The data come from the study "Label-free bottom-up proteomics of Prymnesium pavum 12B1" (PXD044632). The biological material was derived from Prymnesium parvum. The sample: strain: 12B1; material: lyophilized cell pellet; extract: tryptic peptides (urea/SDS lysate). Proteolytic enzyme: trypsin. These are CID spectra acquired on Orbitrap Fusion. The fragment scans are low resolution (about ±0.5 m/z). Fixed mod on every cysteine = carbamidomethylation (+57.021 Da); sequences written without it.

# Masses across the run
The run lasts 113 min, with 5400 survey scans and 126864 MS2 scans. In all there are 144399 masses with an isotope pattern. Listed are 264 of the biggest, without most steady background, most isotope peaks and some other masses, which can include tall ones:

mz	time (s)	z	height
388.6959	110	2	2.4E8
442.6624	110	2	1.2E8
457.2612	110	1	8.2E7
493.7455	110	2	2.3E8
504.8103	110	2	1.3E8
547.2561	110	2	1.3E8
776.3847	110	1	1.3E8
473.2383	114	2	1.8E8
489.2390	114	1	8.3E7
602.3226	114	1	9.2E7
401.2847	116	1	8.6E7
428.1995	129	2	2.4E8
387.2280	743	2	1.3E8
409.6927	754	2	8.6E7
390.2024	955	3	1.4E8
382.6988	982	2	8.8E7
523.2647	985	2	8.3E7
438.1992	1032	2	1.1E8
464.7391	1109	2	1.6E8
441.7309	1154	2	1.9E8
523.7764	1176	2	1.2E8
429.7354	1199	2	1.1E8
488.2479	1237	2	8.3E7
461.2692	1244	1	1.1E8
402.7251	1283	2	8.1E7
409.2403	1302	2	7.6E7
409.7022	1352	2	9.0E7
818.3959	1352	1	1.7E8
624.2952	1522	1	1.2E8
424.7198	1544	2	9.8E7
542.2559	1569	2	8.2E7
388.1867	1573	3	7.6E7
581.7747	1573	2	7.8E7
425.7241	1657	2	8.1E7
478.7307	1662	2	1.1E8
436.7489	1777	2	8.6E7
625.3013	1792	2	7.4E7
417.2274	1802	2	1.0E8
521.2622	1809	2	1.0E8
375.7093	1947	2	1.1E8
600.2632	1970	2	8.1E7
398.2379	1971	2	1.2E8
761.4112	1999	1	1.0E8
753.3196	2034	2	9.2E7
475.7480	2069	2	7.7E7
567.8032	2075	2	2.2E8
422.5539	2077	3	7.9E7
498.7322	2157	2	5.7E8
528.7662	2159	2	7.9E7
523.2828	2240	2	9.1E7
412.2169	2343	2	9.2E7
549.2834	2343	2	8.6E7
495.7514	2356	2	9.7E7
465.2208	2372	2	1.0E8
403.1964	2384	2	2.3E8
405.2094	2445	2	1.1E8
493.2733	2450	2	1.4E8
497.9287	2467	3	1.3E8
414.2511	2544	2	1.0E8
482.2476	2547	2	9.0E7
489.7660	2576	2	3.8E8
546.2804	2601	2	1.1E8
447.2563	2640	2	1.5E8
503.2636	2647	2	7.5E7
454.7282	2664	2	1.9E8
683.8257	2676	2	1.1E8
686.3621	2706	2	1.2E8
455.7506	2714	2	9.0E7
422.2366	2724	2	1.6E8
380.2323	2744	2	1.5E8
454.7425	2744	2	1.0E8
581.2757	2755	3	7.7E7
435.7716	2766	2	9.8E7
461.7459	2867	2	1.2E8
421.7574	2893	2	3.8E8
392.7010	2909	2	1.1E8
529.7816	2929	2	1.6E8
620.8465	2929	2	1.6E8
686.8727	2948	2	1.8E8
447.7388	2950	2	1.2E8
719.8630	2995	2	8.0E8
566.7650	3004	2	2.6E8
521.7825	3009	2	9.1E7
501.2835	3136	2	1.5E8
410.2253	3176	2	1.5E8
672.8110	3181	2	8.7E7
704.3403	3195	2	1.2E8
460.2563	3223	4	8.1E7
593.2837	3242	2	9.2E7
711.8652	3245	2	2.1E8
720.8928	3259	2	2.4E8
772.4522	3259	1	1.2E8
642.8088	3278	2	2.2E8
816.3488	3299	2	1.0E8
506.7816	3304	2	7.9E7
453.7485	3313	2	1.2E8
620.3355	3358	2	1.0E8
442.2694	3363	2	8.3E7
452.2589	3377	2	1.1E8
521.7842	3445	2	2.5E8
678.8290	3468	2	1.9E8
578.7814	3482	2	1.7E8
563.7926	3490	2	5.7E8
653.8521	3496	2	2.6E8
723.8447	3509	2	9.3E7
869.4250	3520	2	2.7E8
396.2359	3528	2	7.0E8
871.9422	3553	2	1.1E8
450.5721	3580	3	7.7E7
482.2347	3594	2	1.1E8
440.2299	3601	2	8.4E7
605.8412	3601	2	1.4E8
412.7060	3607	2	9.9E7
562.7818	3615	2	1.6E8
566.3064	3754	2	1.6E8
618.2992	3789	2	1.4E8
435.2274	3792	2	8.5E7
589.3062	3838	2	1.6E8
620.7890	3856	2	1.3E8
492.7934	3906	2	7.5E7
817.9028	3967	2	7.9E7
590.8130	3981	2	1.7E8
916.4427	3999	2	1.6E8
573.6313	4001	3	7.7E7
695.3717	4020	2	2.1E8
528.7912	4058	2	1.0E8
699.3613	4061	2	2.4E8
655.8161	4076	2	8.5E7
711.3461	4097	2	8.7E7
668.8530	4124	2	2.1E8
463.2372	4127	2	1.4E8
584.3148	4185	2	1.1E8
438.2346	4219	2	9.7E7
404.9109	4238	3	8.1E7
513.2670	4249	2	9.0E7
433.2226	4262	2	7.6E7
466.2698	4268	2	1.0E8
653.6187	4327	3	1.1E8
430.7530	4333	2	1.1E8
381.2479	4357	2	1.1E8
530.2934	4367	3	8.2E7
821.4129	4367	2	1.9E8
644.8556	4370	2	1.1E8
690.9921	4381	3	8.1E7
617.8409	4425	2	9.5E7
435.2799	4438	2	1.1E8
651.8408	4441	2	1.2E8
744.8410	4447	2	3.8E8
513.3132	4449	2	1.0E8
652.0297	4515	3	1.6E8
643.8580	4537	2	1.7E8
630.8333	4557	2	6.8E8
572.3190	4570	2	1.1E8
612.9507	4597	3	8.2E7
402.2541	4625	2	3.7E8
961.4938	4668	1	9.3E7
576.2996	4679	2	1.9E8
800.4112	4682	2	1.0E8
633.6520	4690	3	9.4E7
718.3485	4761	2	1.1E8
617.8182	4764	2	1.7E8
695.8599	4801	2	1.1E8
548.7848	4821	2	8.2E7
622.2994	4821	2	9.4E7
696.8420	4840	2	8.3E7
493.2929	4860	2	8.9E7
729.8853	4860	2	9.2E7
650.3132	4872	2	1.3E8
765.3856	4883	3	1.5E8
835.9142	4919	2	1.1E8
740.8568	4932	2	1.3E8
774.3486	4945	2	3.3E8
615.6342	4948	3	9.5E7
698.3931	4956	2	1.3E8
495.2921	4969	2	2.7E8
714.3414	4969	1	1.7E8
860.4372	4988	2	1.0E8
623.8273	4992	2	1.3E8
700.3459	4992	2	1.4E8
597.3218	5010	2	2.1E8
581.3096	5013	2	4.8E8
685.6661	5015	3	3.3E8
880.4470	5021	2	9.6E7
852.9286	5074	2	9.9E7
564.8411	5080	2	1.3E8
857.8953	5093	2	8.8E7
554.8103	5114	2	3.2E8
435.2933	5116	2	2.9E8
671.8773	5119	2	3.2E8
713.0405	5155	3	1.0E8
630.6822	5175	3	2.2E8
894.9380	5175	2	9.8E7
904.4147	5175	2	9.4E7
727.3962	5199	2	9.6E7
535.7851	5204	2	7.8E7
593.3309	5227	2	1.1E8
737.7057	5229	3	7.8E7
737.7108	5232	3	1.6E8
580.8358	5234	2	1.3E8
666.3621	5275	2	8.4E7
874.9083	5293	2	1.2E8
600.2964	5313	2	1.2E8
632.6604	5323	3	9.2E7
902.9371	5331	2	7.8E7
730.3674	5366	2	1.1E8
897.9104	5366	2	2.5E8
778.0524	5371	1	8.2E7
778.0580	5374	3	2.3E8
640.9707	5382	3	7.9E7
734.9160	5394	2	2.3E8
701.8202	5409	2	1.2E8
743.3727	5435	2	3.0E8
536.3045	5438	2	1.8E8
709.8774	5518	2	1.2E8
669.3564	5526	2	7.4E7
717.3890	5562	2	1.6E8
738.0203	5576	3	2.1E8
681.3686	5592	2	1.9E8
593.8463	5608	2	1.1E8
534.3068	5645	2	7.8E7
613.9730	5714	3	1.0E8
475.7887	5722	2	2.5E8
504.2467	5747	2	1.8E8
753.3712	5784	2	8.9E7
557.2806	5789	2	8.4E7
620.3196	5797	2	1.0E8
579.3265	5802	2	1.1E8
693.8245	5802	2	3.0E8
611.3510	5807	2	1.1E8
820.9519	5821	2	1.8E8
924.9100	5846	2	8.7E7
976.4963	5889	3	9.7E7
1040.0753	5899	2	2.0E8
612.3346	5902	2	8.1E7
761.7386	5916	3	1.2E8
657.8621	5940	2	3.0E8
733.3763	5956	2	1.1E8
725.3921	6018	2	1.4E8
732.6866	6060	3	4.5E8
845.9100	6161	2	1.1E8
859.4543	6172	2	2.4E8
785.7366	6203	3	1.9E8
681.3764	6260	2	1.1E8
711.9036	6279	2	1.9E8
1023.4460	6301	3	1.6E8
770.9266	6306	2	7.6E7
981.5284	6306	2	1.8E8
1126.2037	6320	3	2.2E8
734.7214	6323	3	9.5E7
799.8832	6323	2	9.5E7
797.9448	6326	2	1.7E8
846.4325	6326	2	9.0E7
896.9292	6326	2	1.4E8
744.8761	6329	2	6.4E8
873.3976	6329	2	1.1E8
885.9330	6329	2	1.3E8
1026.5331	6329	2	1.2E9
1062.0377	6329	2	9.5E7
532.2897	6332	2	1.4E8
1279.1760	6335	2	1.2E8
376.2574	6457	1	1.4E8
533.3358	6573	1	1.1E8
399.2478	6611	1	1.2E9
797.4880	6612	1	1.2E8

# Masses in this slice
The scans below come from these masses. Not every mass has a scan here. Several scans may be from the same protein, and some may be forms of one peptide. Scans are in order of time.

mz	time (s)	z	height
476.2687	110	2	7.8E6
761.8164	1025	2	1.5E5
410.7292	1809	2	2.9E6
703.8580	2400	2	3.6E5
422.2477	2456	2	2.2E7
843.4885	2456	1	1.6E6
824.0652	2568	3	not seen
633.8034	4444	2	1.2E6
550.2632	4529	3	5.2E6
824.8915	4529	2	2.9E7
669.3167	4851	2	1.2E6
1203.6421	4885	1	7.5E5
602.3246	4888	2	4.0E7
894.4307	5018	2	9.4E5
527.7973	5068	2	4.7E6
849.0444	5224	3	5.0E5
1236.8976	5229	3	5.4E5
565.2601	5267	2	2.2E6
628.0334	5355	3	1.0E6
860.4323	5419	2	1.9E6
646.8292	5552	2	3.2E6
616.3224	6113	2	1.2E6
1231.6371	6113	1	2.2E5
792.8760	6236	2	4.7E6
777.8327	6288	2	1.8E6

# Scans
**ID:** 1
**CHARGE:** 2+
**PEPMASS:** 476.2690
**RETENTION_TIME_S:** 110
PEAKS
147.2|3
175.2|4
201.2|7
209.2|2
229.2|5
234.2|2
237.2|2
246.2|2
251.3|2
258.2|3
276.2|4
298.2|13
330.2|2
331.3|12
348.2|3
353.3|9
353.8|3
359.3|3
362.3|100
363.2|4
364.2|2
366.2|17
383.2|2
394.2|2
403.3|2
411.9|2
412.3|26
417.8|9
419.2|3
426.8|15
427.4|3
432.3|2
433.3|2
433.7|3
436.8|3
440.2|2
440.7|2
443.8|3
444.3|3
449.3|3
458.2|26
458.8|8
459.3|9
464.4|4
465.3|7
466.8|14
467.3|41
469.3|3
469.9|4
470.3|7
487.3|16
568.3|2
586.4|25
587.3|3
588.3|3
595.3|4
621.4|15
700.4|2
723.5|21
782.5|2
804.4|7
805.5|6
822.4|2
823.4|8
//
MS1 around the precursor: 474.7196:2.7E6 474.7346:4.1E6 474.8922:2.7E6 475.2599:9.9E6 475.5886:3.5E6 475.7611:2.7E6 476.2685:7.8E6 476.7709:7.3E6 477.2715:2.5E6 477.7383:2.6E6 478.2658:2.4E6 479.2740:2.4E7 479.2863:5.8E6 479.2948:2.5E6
Assigned peaks: y1 +K at 147.2, y2 +S at 234.2, y3 +P at 331.3, y4 +R at 487.3, y5 +V at 586.4, y6 +H at 723.5, y6^2 at 362.3, y7^2 +E at 426.8, b2 +VE at 229.2, b3 +H at 366.2, b4 +V at 465.3, b5 +R at 621.4, b7 +PS at 805.5, y4-H2O at 469.3, y4-NH3 at 470.3, y5-H2O at 568.3, y6-H2O^2 at 353.3, y7-H2O^2 at 417.8, b3-H2O at 348.2, b6-H2O at 700.4, a2 at 201.2, precursor-H2O^2 at 467.3, y5 iso1 at 587.3
Potential peptides:
  VEHVRPSK	almost certain
Source protein: 60S ribosomal protein L21 (AB1Y20_018162, A0AB34JQV8)

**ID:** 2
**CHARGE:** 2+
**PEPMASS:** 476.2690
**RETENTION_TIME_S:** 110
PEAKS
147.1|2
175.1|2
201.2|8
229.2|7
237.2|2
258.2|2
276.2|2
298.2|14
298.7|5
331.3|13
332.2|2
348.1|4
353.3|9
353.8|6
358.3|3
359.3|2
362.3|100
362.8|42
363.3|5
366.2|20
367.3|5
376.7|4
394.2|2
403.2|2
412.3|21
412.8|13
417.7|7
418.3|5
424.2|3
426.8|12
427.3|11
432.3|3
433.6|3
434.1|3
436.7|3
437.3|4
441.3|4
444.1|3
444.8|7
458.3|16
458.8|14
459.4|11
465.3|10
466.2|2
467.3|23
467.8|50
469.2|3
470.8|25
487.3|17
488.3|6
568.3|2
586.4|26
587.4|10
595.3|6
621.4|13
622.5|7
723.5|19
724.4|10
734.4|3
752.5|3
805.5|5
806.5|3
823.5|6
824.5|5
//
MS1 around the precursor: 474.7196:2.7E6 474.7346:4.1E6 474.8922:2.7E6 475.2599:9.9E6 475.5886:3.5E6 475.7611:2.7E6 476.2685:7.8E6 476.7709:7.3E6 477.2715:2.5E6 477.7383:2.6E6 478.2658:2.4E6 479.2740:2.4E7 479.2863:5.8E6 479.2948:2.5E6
The same precursor as scan 1 and at about the same time. Shared peaks include scan 1's b7, y1, y3, y4, y5, y6, y6^2 and y7^2.
Assigned peaks: y1 +K at 147.1, y3 +PS at 331.3, y4 +R at 487.3, y5 +V at 586.4, y6 +H at 723.5, y6^2 at 362.3, y7^2 +E at 426.8, b2 +VE at 229.2, b3 +H at 366.2, b4 +V at 465.3, b5 +R at 621.4, b7 +PS at 805.5, y4-H2O at 469.2, y5-H2O at 568.3, y6-H2O^2 at 353.3, b3-H2O at 348.1, a2 at 201.2, precursor-H2O^2 at 467.3, b3 iso1 at 367.3, b4 iso1 at 466.2, y4 iso1 at 488.3, y5 iso1 at 587.4, b5 iso1 at 622.5, y6 iso1 at 724.4, b7 iso1 at 806.5
Potential peptides:
  VEHVRPSK	almost certain
Source protein: 60S ribosomal protein L21 (AB1Y20_018162, A0AB34JQV8)

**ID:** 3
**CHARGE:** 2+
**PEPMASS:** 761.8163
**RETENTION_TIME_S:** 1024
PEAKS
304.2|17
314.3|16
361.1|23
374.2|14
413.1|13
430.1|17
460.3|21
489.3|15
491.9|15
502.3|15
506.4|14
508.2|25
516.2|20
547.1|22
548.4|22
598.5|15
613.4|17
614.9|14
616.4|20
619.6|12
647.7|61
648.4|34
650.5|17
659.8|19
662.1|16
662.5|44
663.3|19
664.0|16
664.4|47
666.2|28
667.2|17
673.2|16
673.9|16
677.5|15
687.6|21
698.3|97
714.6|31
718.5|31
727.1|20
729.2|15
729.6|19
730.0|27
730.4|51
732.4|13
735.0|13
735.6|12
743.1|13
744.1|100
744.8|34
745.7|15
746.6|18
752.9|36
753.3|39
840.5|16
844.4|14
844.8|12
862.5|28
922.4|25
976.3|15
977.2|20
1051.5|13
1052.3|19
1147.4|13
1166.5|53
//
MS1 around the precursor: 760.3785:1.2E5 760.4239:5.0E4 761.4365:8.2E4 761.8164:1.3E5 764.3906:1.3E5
Assigned peaks: y2 +ER at 304.2, y4 +NE at 547.1, y5 +D at 662.5, y7 +EM at 922.4, y8 +E at 1051.5, y9 +D at 1166.5, y10^2 +K at 647.7, b6 at 730.4, b8 +MD at 976.3, b7-NH3 at 844.4, precursor-H2O^2 at 753.3
Potential peptides:
  VEKDEEMDNEER	almost certain
Source protein: EF-hand domain-containing protein (AB1Y20_010762, A0AB34ISF1)

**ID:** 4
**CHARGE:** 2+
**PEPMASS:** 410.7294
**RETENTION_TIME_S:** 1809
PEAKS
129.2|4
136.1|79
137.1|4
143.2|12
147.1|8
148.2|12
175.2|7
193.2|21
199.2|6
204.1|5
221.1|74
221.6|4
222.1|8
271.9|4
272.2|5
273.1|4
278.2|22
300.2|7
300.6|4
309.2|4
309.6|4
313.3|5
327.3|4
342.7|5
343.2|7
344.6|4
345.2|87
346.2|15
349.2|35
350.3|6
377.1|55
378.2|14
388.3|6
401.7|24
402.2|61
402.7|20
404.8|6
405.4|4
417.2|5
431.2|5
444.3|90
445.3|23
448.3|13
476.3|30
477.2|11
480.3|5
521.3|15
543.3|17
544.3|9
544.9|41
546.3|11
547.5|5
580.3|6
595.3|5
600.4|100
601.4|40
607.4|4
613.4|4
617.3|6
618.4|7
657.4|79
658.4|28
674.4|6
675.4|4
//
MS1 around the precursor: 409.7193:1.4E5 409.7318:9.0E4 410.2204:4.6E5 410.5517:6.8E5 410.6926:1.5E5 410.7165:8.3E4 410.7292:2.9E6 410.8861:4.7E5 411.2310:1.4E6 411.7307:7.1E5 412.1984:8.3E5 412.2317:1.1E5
Assigned peaks: y1 +K at 147.1, y3 +PT at 345.2, y4 +V at 444.3, y5 +V at 543.3, y6 +G at 600.4, y7 +G at 657.4, b2 +YG at 221.1, b3 +G at 278.2, b4 +V at 377.1, b5 +V at 476.3, b7 +PT at 674.4, y1-H2O at 129.2, y3-H2O at 327.3, a2 at 193.2, a5 at 448.3, precursor-H2O^2 at 402.2, b4 iso1 at 378.2, y4 iso1 at 445.3, b5 iso1 at 477.2, y6 iso1 at 601.4, y7 iso1 at 658.4
Potential peptides:
  YGGVVPTK	almost certain
Source protein: Uncharacterized protein (AB1Y20_002529, A0AB34JAW2)

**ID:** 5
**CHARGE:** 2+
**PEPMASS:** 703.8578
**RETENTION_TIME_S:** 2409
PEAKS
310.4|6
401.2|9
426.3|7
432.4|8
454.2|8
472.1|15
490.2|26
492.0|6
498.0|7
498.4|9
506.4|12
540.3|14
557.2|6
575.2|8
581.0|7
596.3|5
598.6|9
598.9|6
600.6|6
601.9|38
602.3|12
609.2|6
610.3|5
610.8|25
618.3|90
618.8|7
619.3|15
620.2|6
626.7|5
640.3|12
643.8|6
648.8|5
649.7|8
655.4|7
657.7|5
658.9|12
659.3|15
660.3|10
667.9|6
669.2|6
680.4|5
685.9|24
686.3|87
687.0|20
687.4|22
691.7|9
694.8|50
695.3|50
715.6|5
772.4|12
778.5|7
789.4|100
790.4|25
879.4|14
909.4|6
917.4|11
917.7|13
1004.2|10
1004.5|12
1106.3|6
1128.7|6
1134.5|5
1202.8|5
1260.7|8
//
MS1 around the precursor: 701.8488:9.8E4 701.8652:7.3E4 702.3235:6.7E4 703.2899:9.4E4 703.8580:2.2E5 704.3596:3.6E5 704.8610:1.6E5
Assigned peaks: y4 at 401.2, y5 +P at 498.4, y8 +PPP at 789.4, y9 +K at 917.4, y10 +S at 1004.5, y12^2 +SE at 610.8, b5 at 490.2, b6 +K at 618.3, b9 +PPP at 909.4, b12 +PPV at 1202.8, b5-H2O at 472.1, b12^2 or y12-H2O^2 at 601.9, precursor-H2O^2 at 694.8, y8 iso1 at 790.4
Potential peptides:
  VSSESKPPPPPVDA	almost certain
Source protein: RRM domain-containing protein (AB1Y20_017957, A0AB34JN50)

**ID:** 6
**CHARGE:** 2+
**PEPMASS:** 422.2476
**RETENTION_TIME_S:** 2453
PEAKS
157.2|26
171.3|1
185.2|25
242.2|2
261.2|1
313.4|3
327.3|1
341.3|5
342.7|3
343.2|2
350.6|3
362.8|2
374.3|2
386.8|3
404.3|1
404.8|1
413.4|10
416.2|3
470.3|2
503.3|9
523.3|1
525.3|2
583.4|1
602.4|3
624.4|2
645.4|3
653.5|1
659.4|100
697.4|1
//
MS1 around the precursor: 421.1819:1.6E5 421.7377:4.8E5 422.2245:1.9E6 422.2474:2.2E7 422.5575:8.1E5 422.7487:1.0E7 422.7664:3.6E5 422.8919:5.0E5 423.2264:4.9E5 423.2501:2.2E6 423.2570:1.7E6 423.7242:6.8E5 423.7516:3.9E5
Assigned peaks: y2 +NK at 261.2, y3 +I at 374.3, y4 +E at 503.3, y5 +V at 602.4, y6 +G at 659.4, y7^2 +I at 386.8, b2 +AI at 185.2, b3 +G at 242.2, b4 +V at 341.3, b5 +E at 470.3, b6 +I at 583.4, b7 +N at 697.4, a2 at 157.2, a4 at 313.4, precursor-H2O^2 at 413.4
Potential peptides:
  AIGVEINK	almost certain
Source protein: 60S ribosomal protein L21 (AB1Y20_018162, A0AB34JQV8)

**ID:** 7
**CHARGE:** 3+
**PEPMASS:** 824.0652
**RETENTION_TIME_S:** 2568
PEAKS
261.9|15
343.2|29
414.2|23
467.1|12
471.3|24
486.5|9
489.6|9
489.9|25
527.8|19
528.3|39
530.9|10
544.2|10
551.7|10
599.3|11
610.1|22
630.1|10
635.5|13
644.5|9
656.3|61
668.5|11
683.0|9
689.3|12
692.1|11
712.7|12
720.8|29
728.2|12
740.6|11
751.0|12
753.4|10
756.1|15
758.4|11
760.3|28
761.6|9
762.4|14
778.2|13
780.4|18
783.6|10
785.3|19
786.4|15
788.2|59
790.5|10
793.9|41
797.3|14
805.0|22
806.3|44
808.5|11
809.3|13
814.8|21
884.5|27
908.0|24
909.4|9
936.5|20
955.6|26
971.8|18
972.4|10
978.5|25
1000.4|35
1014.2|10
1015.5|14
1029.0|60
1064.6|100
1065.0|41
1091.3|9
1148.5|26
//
Assigned peaks: y3 +PAR at 343.2, y4 +A at 414.2, y5 +G at 471.3, y6 +G at 528.3, y8 +GA at 656.3, y10 +VE at 884.5, y11 +A at 955.6, b18^2 at 758.4, b19^2 +A at 793.9, b21^2 +VE at 908.0, b22^2 +G at 936.5, b24^2 +AG at 1000.4, b25^2 +G at 1029.0, b26^2 +A at 1064.6, y7 or b8-H2O at 599.3, y17^2 or b9-NH3 at 728.2
Potential peptides:
  ASSGAAGDKGDVSAQGGVAVEGAGGAPAR	highly likely
Source protein: Uncharacterized protein (AB1Y20_006072, A0AB34J181)

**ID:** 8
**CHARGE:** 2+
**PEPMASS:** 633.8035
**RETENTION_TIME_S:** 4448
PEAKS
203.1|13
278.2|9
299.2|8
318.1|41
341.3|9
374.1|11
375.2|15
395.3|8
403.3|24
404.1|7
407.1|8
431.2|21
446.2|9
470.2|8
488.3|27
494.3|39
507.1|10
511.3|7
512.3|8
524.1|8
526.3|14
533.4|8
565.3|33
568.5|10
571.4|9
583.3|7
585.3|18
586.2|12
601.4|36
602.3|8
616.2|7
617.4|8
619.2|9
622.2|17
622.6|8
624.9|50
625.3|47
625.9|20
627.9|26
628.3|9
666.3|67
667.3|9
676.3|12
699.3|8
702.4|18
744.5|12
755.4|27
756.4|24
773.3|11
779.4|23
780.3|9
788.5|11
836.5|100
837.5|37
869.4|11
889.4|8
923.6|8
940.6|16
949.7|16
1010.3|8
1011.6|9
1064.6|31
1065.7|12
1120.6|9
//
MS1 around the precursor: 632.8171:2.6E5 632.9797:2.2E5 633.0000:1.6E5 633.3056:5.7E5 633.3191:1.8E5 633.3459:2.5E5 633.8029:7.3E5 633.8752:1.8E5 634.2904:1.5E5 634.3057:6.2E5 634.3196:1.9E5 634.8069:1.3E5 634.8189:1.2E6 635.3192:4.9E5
Assigned peaks: y2 +MK at 278.2, y3 +E at 407.1, y4 +S at 494.3, y5 +A at 565.3, y6 +T at 666.3, y7 +L at 779.4, y8 +G at 836.5, y10 +DL at 1064.6, y11^2 +A at 568.5, b2 +MA at 203.1, b3 +D at 318.1, b4 +L at 431.2, b5 +G at 488.3, b6 +L at 601.4, b7 +T at 702.4, b8 +A at 773.3, b11 +SEM at 1120.6, b5-H2O at 470.2, b6-H2O at 583.3, b8-H2O at 755.4, a4 at 403.3, precursor-H2O^2 at 624.9, b6 iso1 at 602.3, y6 iso1 at 667.3, y7 iso1 at 780.3, y8 iso1 at 837.5, y10 iso1 at 1065.7
Potential peptides:
  MADLGLTASEMK	almost certain
Source protein: EF-hand domain-containing protein (AB1Y20_010762, A0AB34ISF1)

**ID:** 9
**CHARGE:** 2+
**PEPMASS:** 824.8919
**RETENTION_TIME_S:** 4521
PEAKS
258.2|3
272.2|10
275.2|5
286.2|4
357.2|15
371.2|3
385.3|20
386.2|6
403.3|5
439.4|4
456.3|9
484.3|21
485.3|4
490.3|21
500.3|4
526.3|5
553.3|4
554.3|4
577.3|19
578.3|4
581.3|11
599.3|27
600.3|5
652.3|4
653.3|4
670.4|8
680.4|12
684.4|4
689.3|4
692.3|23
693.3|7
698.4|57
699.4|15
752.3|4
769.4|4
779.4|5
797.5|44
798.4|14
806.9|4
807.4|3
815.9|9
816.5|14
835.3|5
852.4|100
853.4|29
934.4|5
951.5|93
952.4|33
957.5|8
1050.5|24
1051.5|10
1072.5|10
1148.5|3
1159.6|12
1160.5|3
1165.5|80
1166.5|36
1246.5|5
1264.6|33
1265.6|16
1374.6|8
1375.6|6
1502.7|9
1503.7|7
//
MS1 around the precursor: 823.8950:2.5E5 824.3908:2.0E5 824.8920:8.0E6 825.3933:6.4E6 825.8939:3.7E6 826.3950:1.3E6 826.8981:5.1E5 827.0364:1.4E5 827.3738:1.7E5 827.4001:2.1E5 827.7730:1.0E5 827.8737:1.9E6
Assigned peaks: y2 +QK at 275.2, y3 +Q at 403.3, y4 +S at 490.3, y5 +S at 577.3, y6 +D at 692.3, y7 +C at 852.4, y8 +V at 951.5, y9 +V at 1050.5, y10 +D at 1165.5, y11 +V at 1264.6, y12^2 +I at 689.3, b3 +VGD at 272.2, b4 +I at 385.3, b5 +V at 484.3, b6 +D at 599.3, b7 +V at 698.4, b8 +V at 797.5, b9 +C at 957.5, b10 +D at 1072.5, b11 +S at 1159.6, b13 +SQ at 1374.6, b14 +Q at 1502.7, y2-NH3 at 258.2, y7-NH3 at 835.3, y8-NH3 at 934.4, y10-NH3 at 1148.5, b6-H2O at 581.3, b8-H2O at 779.4, a4 at 357.2, a5 at 456.3, a7 at 670.4, b7-H2O or y12-H2O^2 at 680.4, precursor-H2O^2 at 815.9, b5 iso1 at 485.3, y5 iso1 at 578.3, b6 iso1 at 600.3, y6 iso1 at 693.3, b7 iso1 at 699.4, b8 iso1 at 798.4, y7 iso1 at 853.4, y8 iso1 at 952.4, y9 iso1 at 1051.5, b11 iso1 at 1160.5, y10 iso1 at 1166.5, y11 iso1 at 1265.6, b13 iso1 at 1375.6, b14 iso1 at 1503.7
Potential peptides:
  VGDIVDVVCDSSQQK	almost certain
Source protein: 60S ribosomal protein L21 (AB1Y20_018162, A0AB34JQV8)

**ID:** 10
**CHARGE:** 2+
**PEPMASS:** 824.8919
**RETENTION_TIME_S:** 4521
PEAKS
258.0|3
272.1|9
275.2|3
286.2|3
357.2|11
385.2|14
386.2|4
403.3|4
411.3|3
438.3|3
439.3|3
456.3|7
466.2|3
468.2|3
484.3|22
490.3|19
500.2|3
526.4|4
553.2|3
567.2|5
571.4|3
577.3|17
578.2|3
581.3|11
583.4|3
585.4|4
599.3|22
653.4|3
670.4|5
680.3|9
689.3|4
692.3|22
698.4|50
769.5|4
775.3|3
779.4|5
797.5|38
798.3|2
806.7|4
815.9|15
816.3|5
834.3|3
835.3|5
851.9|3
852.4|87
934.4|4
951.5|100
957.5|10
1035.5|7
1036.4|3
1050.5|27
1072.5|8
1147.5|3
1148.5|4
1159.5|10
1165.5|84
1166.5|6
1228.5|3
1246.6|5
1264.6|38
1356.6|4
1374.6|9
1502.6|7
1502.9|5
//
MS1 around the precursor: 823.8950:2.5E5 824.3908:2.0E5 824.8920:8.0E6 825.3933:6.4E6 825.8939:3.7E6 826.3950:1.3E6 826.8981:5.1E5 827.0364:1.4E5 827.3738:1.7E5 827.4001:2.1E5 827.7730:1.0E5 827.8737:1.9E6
Same precursor as scan 9 and at about the same time. Recurring here: scan 9's y5, y6, y7, y8, y9, y10, y11 and y12^2.
Assigned peaks: y2 +QK at 275.2, y3 +Q at 403.3, y4 +S at 490.3, y5 +S at 577.3, y6 +D at 692.3, y7 +C at 852.4, y8 +V at 951.5, y9 +V at 1050.5, y10 +D at 1165.5, y10^2 at 583.4, y11 +V at 1264.6, y12^2 +I at 689.3, y14^2 +GD at 775.3, b3 +VGD at 272.1, b4 +I at 385.2, b5 +V at 484.3, b6 +D at 599.3, b7 +V at 698.4, b8 +V at 797.5, b9 +C at 957.5, b10 +D at 1072.5, b11 +S at 1159.5, b13 +SQ at 1374.6, b14 +Q at 1502.6, y7-H2O at 834.3, y7-NH3 at 835.3, y8-NH3 at 934.4, y10-H2O at 1147.5, y10-NH3 at 1148.5, b5-H2O at 466.2, b6-H2O at 581.3, b8-H2O at 779.4, b12-H2O at 1228.5, b13-H2O at 1356.6, a4 at 357.2, a5 at 456.3, a6 at 571.4, a7 at 670.4, a8 at 769.5, b7-H2O or y12-H2O^2 at 680.3, precursor-H2O^2 at 815.9, y5 iso1 at 578.2, y10 iso1 at 1166.5
Potential peptides:
  VGDIVDVVCDSSQQK	almost certain
Source protein: 60S ribosomal protein L21 (AB1Y20_018162, A0AB34JQV8)

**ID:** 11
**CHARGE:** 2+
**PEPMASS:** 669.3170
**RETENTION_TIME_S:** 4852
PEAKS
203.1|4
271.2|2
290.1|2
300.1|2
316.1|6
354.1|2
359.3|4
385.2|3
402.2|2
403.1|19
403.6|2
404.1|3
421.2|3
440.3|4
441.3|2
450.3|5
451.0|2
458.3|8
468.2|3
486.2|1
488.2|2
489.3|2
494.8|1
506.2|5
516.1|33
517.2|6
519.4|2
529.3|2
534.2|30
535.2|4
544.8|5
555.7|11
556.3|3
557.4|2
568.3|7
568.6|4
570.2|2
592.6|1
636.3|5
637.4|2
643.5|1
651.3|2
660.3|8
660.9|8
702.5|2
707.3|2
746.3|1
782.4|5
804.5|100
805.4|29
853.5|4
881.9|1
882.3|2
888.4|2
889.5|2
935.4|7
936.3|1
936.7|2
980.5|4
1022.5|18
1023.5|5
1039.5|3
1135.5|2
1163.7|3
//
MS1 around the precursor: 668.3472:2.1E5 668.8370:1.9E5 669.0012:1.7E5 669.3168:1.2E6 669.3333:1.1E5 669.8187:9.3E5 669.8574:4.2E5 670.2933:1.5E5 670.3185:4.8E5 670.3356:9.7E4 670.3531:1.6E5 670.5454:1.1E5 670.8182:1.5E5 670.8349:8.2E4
Assigned peaks: y3 +FQR at 450.3, y5 +GE at 636.3, y6 +A at 707.3, y7 +P at 804.5, y8 +M at 935.4, y8^2 at 468.2, y9 +S at 1022.5, y10^2 +I at 568.3, b2 +AM at 203.1, b3 +I at 316.1, b5 +SM at 534.2, b9 at 888.4, b11 +FQ at 1163.7, b4-H2O at 385.2, b5-H2O at 516.1, a5 at 506.2, b4 or y7^2 at 403.1, precursor-H2O^2 at 660.3, b5 iso1 at 535.2, y5 iso1 at 637.4, y7 iso1 at 805.4, y8 iso1 at 936.3, y9 iso1 at 1023.5
Potential peptides:
  AMISMPAGEFQR	almost certain
Source protein: DNA sliding clamp PCNA (AB1Y20_008271, A0AB34IW82)

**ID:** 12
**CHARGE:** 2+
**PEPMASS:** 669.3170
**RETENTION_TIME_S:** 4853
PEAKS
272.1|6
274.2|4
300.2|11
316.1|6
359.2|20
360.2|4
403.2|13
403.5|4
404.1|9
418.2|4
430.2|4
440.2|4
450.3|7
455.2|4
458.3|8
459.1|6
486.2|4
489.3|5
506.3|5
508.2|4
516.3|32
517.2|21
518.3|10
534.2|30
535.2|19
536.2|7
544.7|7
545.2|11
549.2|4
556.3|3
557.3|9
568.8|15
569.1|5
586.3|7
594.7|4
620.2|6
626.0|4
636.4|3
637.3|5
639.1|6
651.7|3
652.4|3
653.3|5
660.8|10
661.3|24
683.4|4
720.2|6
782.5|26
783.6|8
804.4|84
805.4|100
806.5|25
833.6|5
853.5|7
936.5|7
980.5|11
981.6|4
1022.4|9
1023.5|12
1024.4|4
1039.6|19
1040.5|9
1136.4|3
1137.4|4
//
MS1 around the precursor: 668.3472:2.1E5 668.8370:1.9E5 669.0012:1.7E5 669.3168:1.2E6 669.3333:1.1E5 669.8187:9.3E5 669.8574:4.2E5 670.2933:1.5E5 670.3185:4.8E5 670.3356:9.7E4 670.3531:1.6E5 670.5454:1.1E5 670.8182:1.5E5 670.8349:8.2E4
The same precursor as scan 11 and at about the same time. The peaks in common include scan 11's b3, b5, y3, y5, y7, y9 and y10^2.
Assigned peaks: y3 +FQR at 450.3, y5 +GE at 636.4, y7 +PA at 804.4, y9 +SM at 1022.4, y10^2 +I at 568.8, b3 +AMI at 316.1, b4 +S at 403.2, b5 +M at 534.2, b5-H2O at 516.3, a5 at 506.3, precursor-NH3^2 at 661.3
Potential peptides:
  AMISMPAGEFQR	almost certain
Source protein: DNA sliding clamp PCNA (AB1Y20_008271, A0AB34IW82)

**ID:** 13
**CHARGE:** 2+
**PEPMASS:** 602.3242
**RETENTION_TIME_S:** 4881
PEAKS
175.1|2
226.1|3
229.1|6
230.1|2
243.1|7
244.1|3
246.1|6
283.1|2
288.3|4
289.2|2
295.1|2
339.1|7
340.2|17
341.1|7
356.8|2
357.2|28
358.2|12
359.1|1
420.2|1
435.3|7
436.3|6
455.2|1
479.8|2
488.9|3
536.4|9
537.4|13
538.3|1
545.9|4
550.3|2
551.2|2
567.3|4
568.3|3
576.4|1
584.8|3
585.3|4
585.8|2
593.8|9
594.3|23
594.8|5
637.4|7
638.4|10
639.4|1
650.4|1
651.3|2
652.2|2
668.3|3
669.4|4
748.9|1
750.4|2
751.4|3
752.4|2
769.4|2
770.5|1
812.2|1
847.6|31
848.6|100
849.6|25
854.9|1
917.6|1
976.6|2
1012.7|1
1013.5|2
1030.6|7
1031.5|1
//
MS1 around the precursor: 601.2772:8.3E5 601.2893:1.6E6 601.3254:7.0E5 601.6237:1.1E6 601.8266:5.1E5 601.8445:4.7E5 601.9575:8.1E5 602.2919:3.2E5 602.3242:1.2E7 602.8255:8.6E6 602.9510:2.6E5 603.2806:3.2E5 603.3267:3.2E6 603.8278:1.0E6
Assigned peaks: y1 +R at 175.1, y2 +L at 288.3, y3 +F at 435.3, y4 +T at 536.4, y5 +T at 637.4, y7 +PL at 847.6, b3 +GGN at 229.1, b4 +Q at 357.2, b6 +PL at 567.3, b7 +T at 668.3, b8 +T at 769.4, b4-H2O at 339.1, b4-NH3 at 340.2, b7-NH3 at 651.3, b8-H2O at 751.4, precursor-NH3^2 at 594.3, b8 iso1 at 770.5
Potential peptides:
  GGNQPLTTFLR	almost certain
Source protein: 60S ribosomal protein L21 (AB1Y20_018162, A0AB34JQV8)

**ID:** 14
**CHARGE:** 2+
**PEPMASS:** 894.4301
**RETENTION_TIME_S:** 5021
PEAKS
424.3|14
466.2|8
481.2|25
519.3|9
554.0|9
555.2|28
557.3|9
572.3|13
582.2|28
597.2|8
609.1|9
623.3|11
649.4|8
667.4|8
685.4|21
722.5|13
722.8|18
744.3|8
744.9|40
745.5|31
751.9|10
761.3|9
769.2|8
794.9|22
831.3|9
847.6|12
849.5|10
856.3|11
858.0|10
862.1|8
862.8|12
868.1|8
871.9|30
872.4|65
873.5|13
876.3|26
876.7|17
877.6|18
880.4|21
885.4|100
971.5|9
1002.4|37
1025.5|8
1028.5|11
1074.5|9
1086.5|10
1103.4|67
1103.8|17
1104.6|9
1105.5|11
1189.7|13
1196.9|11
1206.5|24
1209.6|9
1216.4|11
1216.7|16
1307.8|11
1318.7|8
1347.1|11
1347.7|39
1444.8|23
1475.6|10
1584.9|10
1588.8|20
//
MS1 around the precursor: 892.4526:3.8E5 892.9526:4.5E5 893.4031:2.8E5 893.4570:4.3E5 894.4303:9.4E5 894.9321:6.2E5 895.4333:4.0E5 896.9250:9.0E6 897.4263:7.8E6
Assigned peaks: y4 at 481.2, y5 +T at 582.2, y6 +Y at 745.5, y8 +EQ at 1002.4, y9 +T at 1103.4, y10 +L at 1216.7, y10^2 at 609.1, y11 +M at 1347.7, y12 +Q at 1475.6, y13 +I at 1588.8, y13^2 at 794.9, b5 at 572.3, b6 +L at 685.4, b10 at 1206.5, b11 +T at 1307.8, b13 +YN at 1584.9, y9-NH3 at 1086.5, b4-NH3 at 424.3, b5-NH3 at 555.2, b6-H2O at 667.4, b7-NH3 at 769.2, b9-H2O at 1025.5, precursor-H2O^2 at 885.4
Potential peptides:
  QAIQMLTEQYTYNGK	almost certain
Source protein: EF-hand domain-containing protein (AB1Y20_010762, A0AB34ISF1)

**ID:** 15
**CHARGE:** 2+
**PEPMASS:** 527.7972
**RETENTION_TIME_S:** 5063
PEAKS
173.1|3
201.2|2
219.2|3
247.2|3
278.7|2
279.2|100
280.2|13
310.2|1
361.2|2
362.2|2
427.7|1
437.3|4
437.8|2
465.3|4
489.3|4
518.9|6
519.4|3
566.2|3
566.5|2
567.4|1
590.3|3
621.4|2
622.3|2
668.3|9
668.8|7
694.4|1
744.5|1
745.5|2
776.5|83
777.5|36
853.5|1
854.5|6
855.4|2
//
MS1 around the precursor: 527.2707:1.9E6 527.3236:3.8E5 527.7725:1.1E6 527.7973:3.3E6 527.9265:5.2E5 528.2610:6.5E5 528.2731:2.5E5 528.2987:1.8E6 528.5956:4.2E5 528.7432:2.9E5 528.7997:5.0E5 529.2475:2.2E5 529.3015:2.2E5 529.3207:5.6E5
Assigned peaks: y2 +PY at 279.2, y4 +PI at 489.3, y5 +T at 590.3, b4 at 465.3, b7 +TPI at 776.5, precursor-H2O^2 at 518.9, b7 iso1 at 777.5
Potential peptides:
  THLLTPIPY	almost certain
Source protein: 60S ribosomal protein L21 (AB1Y20_018162, A0AB34JQV8)

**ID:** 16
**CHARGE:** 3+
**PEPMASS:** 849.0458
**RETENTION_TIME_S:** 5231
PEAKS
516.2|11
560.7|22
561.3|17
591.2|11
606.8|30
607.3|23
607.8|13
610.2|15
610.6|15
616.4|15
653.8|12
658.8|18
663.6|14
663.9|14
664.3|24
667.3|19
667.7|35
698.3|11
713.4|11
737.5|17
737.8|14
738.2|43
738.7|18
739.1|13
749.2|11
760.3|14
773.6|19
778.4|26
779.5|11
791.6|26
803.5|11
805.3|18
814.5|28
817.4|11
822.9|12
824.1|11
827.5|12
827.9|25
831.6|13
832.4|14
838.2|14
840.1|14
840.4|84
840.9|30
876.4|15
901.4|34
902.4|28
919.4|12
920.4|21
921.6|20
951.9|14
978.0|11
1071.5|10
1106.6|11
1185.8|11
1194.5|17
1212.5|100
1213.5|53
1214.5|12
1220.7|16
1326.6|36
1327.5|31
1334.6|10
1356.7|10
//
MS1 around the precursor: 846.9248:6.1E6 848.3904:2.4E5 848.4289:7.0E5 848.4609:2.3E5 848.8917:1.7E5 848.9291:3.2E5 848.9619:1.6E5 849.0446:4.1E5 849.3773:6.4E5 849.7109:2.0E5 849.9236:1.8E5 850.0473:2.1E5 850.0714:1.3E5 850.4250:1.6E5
Assigned peaks: -
Potential peptides: no confident match

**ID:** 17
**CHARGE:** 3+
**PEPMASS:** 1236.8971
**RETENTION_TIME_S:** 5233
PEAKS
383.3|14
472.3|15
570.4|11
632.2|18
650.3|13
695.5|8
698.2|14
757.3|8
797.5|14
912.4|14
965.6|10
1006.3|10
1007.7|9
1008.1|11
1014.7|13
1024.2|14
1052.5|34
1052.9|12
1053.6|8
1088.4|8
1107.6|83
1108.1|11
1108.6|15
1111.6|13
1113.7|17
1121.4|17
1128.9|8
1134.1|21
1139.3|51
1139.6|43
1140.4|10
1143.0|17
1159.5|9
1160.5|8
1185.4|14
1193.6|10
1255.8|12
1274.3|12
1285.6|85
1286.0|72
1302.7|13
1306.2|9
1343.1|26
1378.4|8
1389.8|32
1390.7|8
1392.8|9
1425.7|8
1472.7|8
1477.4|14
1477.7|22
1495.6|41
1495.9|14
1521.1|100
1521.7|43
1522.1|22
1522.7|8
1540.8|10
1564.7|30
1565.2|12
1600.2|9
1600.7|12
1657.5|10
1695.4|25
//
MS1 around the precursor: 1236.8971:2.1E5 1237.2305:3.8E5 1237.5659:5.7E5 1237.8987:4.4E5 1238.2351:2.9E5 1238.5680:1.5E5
Assigned peaks: -
Potential peptides: unassigned

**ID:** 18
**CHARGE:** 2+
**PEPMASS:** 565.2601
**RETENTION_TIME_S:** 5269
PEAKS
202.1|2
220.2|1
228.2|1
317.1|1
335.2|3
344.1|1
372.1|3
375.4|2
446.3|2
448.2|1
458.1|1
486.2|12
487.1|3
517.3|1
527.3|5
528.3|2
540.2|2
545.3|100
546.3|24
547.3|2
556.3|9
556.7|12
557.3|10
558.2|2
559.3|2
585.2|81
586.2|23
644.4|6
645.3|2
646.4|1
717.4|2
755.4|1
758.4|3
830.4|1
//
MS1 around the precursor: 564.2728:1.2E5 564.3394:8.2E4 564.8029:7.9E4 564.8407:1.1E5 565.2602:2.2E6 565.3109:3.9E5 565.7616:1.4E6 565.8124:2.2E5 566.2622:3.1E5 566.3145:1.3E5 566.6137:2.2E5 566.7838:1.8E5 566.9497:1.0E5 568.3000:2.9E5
Assigned peaks: -
Potential peptides: no reliable match

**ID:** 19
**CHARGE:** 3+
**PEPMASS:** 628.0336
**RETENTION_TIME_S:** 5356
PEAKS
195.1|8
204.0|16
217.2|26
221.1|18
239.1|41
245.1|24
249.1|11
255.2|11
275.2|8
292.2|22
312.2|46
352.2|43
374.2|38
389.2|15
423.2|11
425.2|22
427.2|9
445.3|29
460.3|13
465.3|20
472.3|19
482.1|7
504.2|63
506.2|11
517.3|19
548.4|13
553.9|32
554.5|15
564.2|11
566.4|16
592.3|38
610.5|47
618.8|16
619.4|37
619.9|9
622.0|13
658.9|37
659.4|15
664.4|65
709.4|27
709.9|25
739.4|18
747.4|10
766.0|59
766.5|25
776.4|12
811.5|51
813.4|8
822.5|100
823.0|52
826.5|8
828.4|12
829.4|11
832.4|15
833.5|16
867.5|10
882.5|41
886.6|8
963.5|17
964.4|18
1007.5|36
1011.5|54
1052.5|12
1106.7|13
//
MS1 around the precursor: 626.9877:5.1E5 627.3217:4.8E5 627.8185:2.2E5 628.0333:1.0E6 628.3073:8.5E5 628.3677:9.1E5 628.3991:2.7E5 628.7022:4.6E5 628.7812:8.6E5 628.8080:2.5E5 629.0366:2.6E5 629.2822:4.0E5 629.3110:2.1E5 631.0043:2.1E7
Against scan 15, the neutral mass is about 827.50 Da heavier. The peaks in common include that scan's b4 and b7. Moved by the same mass: that scan's y2 to 1106.7 (y9 here).
Assigned peaks: y4 at 472.3, y6 +FK at 747.4, y6^2 at 374.2, y9 +PYV at 1106.7, y9^2 at 553.9, y10^2 +I at 610.5, y11^2 +P at 658.9, y12^2 +T at 709.4, y13^2 +L at 766.0, y14^2 +L at 822.5, b2 +TH at 239.1, b3 +L at 352.2, b4 +L at 465.3, b5 +T at 566.4, b7 +PI at 776.4, b14^2 at 811.5, y2-NH3 at 245.1, y7-H2O at 828.4, y14-H2O^2 at 813.4, b2-H2O at 221.1, b5-H2O at 548.4, precursor-H2O^3 at 622.0
Potential peptides:
  THLLTPIPYVFKPISR	almost certain
Source protein: 60S ribosomal protein L21 (AB1Y20_018162, A0AB34JQV8)

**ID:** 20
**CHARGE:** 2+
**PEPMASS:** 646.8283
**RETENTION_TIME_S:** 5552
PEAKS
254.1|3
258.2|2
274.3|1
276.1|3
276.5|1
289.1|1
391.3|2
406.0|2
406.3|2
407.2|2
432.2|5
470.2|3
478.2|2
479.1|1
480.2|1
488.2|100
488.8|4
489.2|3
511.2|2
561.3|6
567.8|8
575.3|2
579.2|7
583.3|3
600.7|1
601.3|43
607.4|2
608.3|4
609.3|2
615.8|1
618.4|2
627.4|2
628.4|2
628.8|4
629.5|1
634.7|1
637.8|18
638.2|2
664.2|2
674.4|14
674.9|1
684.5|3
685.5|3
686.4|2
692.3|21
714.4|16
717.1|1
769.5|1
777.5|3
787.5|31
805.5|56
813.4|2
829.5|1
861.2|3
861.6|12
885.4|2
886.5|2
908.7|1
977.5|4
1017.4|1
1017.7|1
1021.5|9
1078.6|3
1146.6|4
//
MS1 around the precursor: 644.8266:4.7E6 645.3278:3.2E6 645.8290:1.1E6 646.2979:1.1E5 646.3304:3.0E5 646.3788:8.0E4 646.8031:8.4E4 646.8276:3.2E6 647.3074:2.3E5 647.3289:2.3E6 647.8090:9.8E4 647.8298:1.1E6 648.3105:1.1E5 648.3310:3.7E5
Assigned peaks: y2 +EK at 276.1, y4 +PD at 488.2, y5 +L at 601.3, y6 +I at 714.4, y7 +F at 861.6, y8 +C at 1021.5, y8^2 at 511.2, y9^2 +L at 567.8, b4 at 432.2, b5 +F at 579.2, b6 +I at 692.3, b7 +L at 805.5, b10 +PDE at 1146.6, y4-H2O at 470.2, y5-H2O at 583.3, b3-H2O at 254.1, b5-H2O at 561.3, b6-H2O at 674.4, b7-H2O at 787.5, a7 at 777.5, precursor-H2O^2 at 637.8
Potential peptides:
  GTLCFILPDEK	almost certain
Source protein: Uncharacterized protein (AB1Y20_015775, A0AB34K162)

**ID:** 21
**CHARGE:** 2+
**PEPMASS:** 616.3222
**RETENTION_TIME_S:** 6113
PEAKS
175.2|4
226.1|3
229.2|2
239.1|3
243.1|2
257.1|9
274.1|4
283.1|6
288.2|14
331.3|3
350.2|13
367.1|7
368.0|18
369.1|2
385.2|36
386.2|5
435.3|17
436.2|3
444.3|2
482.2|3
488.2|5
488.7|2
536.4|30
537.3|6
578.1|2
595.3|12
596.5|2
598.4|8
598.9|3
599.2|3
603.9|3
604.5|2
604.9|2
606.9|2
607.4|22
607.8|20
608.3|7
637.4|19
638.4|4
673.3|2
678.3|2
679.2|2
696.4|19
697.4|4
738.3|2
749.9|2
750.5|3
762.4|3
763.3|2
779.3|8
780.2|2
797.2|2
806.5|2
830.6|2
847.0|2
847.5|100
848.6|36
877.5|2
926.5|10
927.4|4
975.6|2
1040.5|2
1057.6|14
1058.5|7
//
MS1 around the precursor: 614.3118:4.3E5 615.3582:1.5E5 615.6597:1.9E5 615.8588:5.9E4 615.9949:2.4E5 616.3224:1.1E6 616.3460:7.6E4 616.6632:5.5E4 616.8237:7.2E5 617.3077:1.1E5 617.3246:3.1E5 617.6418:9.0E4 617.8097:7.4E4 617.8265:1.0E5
Against scan 13, the neutral mass is about 28.00 Da heavier. Recurring here: that scan's y1, y2, y3, y4, y5 and y7. Moved by the same mass: that scan's b3 to 257.1, b4 to 385.2, b6 to 595.3, b7 to 696.4.
Assigned peaks: y1 +R at 175.2, y2 +L at 288.2, y3 +F at 435.3, y4 +T at 536.4, y5 +T at 637.4, y6 +L at 750.5, y7 +P at 847.5, y8^2 +Q at 488.2, b3 +[Formyl]-GGN at 257.1, b4 +Q at 385.2, b5 +P at 482.2, b6 +L at 595.3, b7 +T at 696.4, b10 +TFL at 1057.6, b3-H2O at 239.1, b4-H2O at 367.1, b4-NH3 at 368.0, b8-H2O at 779.3, b9-H2O at 926.5, precursor-H2O^2 at 607.4, b4-NH3 iso1 at 369.1, b4 iso1 at 386.2, y3 iso1 at 436.2, y4 iso1 at 537.3, b6 iso1 at 596.5, y5 iso1 at 638.4, b7 iso1 at 697.4, b8-H2O iso1 at 780.2, y7 iso1 at 848.6, b10 iso1 at 1058.5
Potential peptides:
  [Formyl]-GGNQPLTTFLR	highly likely
Source protein: 60S ribosomal protein L21 (AB1Y20_018162, A0AB34JQV8)

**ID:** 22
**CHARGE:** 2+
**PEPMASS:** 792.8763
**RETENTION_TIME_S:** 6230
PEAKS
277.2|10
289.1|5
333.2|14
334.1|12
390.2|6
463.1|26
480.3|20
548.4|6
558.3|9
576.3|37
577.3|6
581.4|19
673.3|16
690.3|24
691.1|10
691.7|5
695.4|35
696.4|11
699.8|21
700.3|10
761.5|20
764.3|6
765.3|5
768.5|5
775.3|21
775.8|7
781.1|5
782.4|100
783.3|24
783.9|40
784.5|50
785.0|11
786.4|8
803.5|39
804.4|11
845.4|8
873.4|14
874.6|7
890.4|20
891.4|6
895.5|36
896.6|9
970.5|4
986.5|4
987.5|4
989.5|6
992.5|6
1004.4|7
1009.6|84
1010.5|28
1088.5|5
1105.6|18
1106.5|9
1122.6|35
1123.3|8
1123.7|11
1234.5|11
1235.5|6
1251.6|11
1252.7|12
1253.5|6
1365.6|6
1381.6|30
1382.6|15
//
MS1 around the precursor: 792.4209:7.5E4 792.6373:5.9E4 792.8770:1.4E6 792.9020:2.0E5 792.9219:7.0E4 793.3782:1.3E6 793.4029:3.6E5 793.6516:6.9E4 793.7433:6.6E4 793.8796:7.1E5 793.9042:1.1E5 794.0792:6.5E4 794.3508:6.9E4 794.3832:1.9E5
Assigned peaks: y3 +EGK at 333.2, y4 +F at 480.3, y5 +T at 581.4, y6 +N at 695.4, y7 +S at 782.4, y8 +L at 895.5, y9 +N at 1009.6, y10 +L at 1122.6, y11 +E at 1251.6, y12^2 +F at 699.8, b4 at 463.1, b5 +L at 576.3, b6 +N at 690.3, b7 +L at 803.5, b8 +S at 890.4, b9 +N at 1004.4, b10 +T at 1105.6, b11 +F at 1252.7, b12 +E at 1381.6, y7-H2O at 764.3, y9-NH3 at 992.5, b5-H2O at 558.3, b6-NH3 at 673.3, b7-NH3 at 786.4, b8-NH3 at 873.4, b9-H2O at 986.5, b9-NH3 at 987.5, b10-NH3 at 1088.5, b11-H2O at 1234.5, a5 at 548.4, precursor-H2O^2 at 783.9, b5 iso1 at 577.3, y6 iso1 at 696.4, y7 iso1 at 783.3, b7 iso1 at 804.4, b8-NH3 iso1 at 874.6, b8 iso1 at 891.4, y8 iso1 at 896.6, y9 iso1 at 1010.5, b10 iso1 at 1106.5, b11 iso1 at 1253.5, b12 iso1 at 1382.6
Potential peptides:
  DAFELNLSNTFEGK	almost certain
Source protein: 60S ribosomal protein L21 (AB1Y20_018162, A0AB34JQV8)

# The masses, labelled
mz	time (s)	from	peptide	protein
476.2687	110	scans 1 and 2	VEHVRPSK	60S ribosomal protein L21 (A0AB34JQV8)
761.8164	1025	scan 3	VEKDEEMDNEER	EF-hand domain-containing protein (A0AB34ISF1)
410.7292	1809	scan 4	YGGVVPTK	Uncharacterized protein (A0AB34JAW2)
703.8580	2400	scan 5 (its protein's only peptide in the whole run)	VSSESKPPPPPVDA	RRM domain-containing protein (A0AB34JN50) (rests on one peptide)
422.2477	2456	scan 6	AIGVEINK	60S ribosomal protein L21 (A0AB34JQV8)
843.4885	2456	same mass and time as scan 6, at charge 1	AIGVEINK	60S ribosomal protein L21 (A0AB34JQV8)
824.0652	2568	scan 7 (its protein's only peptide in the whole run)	ASSGAAGDKGDVSAQGGVAVEGAGGAPAR	Uncharacterized protein (A0AB34J181) (rests on one peptide)
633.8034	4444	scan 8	MADLGLTASEMK	EF-hand domain-containing protein (A0AB34ISF1)
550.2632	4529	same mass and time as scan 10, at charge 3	VGDIVDVVCDSSQQK	60S ribosomal protein L21 (A0AB34JQV8)
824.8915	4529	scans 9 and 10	VGDIVDVVCDSSQQK	60S ribosomal protein L21 (A0AB34JQV8)
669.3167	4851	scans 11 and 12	AMISMPAGEFQR	DNA sliding clamp PCNA (A0AB34IW82)
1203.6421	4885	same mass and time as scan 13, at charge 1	GGNQPLTTFLR	60S ribosomal protein L21 (A0AB34JQV8)
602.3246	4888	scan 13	GGNQPLTTFLR	60S ribosomal protein L21 (A0AB34JQV8)
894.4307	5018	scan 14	QAIQMLTEQYTYNGK	EF-hand domain-containing protein (A0AB34ISF1)
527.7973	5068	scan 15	THLLTPIPY	60S ribosomal protein L21 (A0AB34JQV8)
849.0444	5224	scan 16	unknown	-
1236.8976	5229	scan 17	unknown	-
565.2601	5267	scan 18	unknown	-
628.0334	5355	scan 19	THLLTPIPYVFKPISR	60S ribosomal protein L21 (A0AB34JQV8)
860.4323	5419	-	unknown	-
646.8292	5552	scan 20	GTLCFILPDEK	Uncharacterized protein (A0AB34K162)
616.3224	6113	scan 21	[Formyl]-GGNQPLTTFLR	60S ribosomal protein L21 (A0AB34JQV8)
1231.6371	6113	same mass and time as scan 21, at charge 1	[Formyl]-GGNQPLTTFLR	60S ribosomal protein L21 (A0AB34JQV8)
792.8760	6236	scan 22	DAFELNLSNTFEGK	60S ribosomal protein L21 (A0AB34JQV8)
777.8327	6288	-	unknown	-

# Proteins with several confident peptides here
- Scans 1, 2, 6, 9, 10, 13, 15, 19, 21 and 22: 7 peptides of 60S ribosomal protein L21 (AB1Y20_018162, A0AB34JQV8). These scans cover residues 39-49, 53-67, 88-95, 110-117 and 157-186 of its 190 residues.
- Scans 3, 8 and 14: 3 peptides of EF-hand domain-containing protein (AB1Y20_010762, A0AB34ISF1). These scans cover residues 98-109, 143-154 and 340-354 of its 432 residues.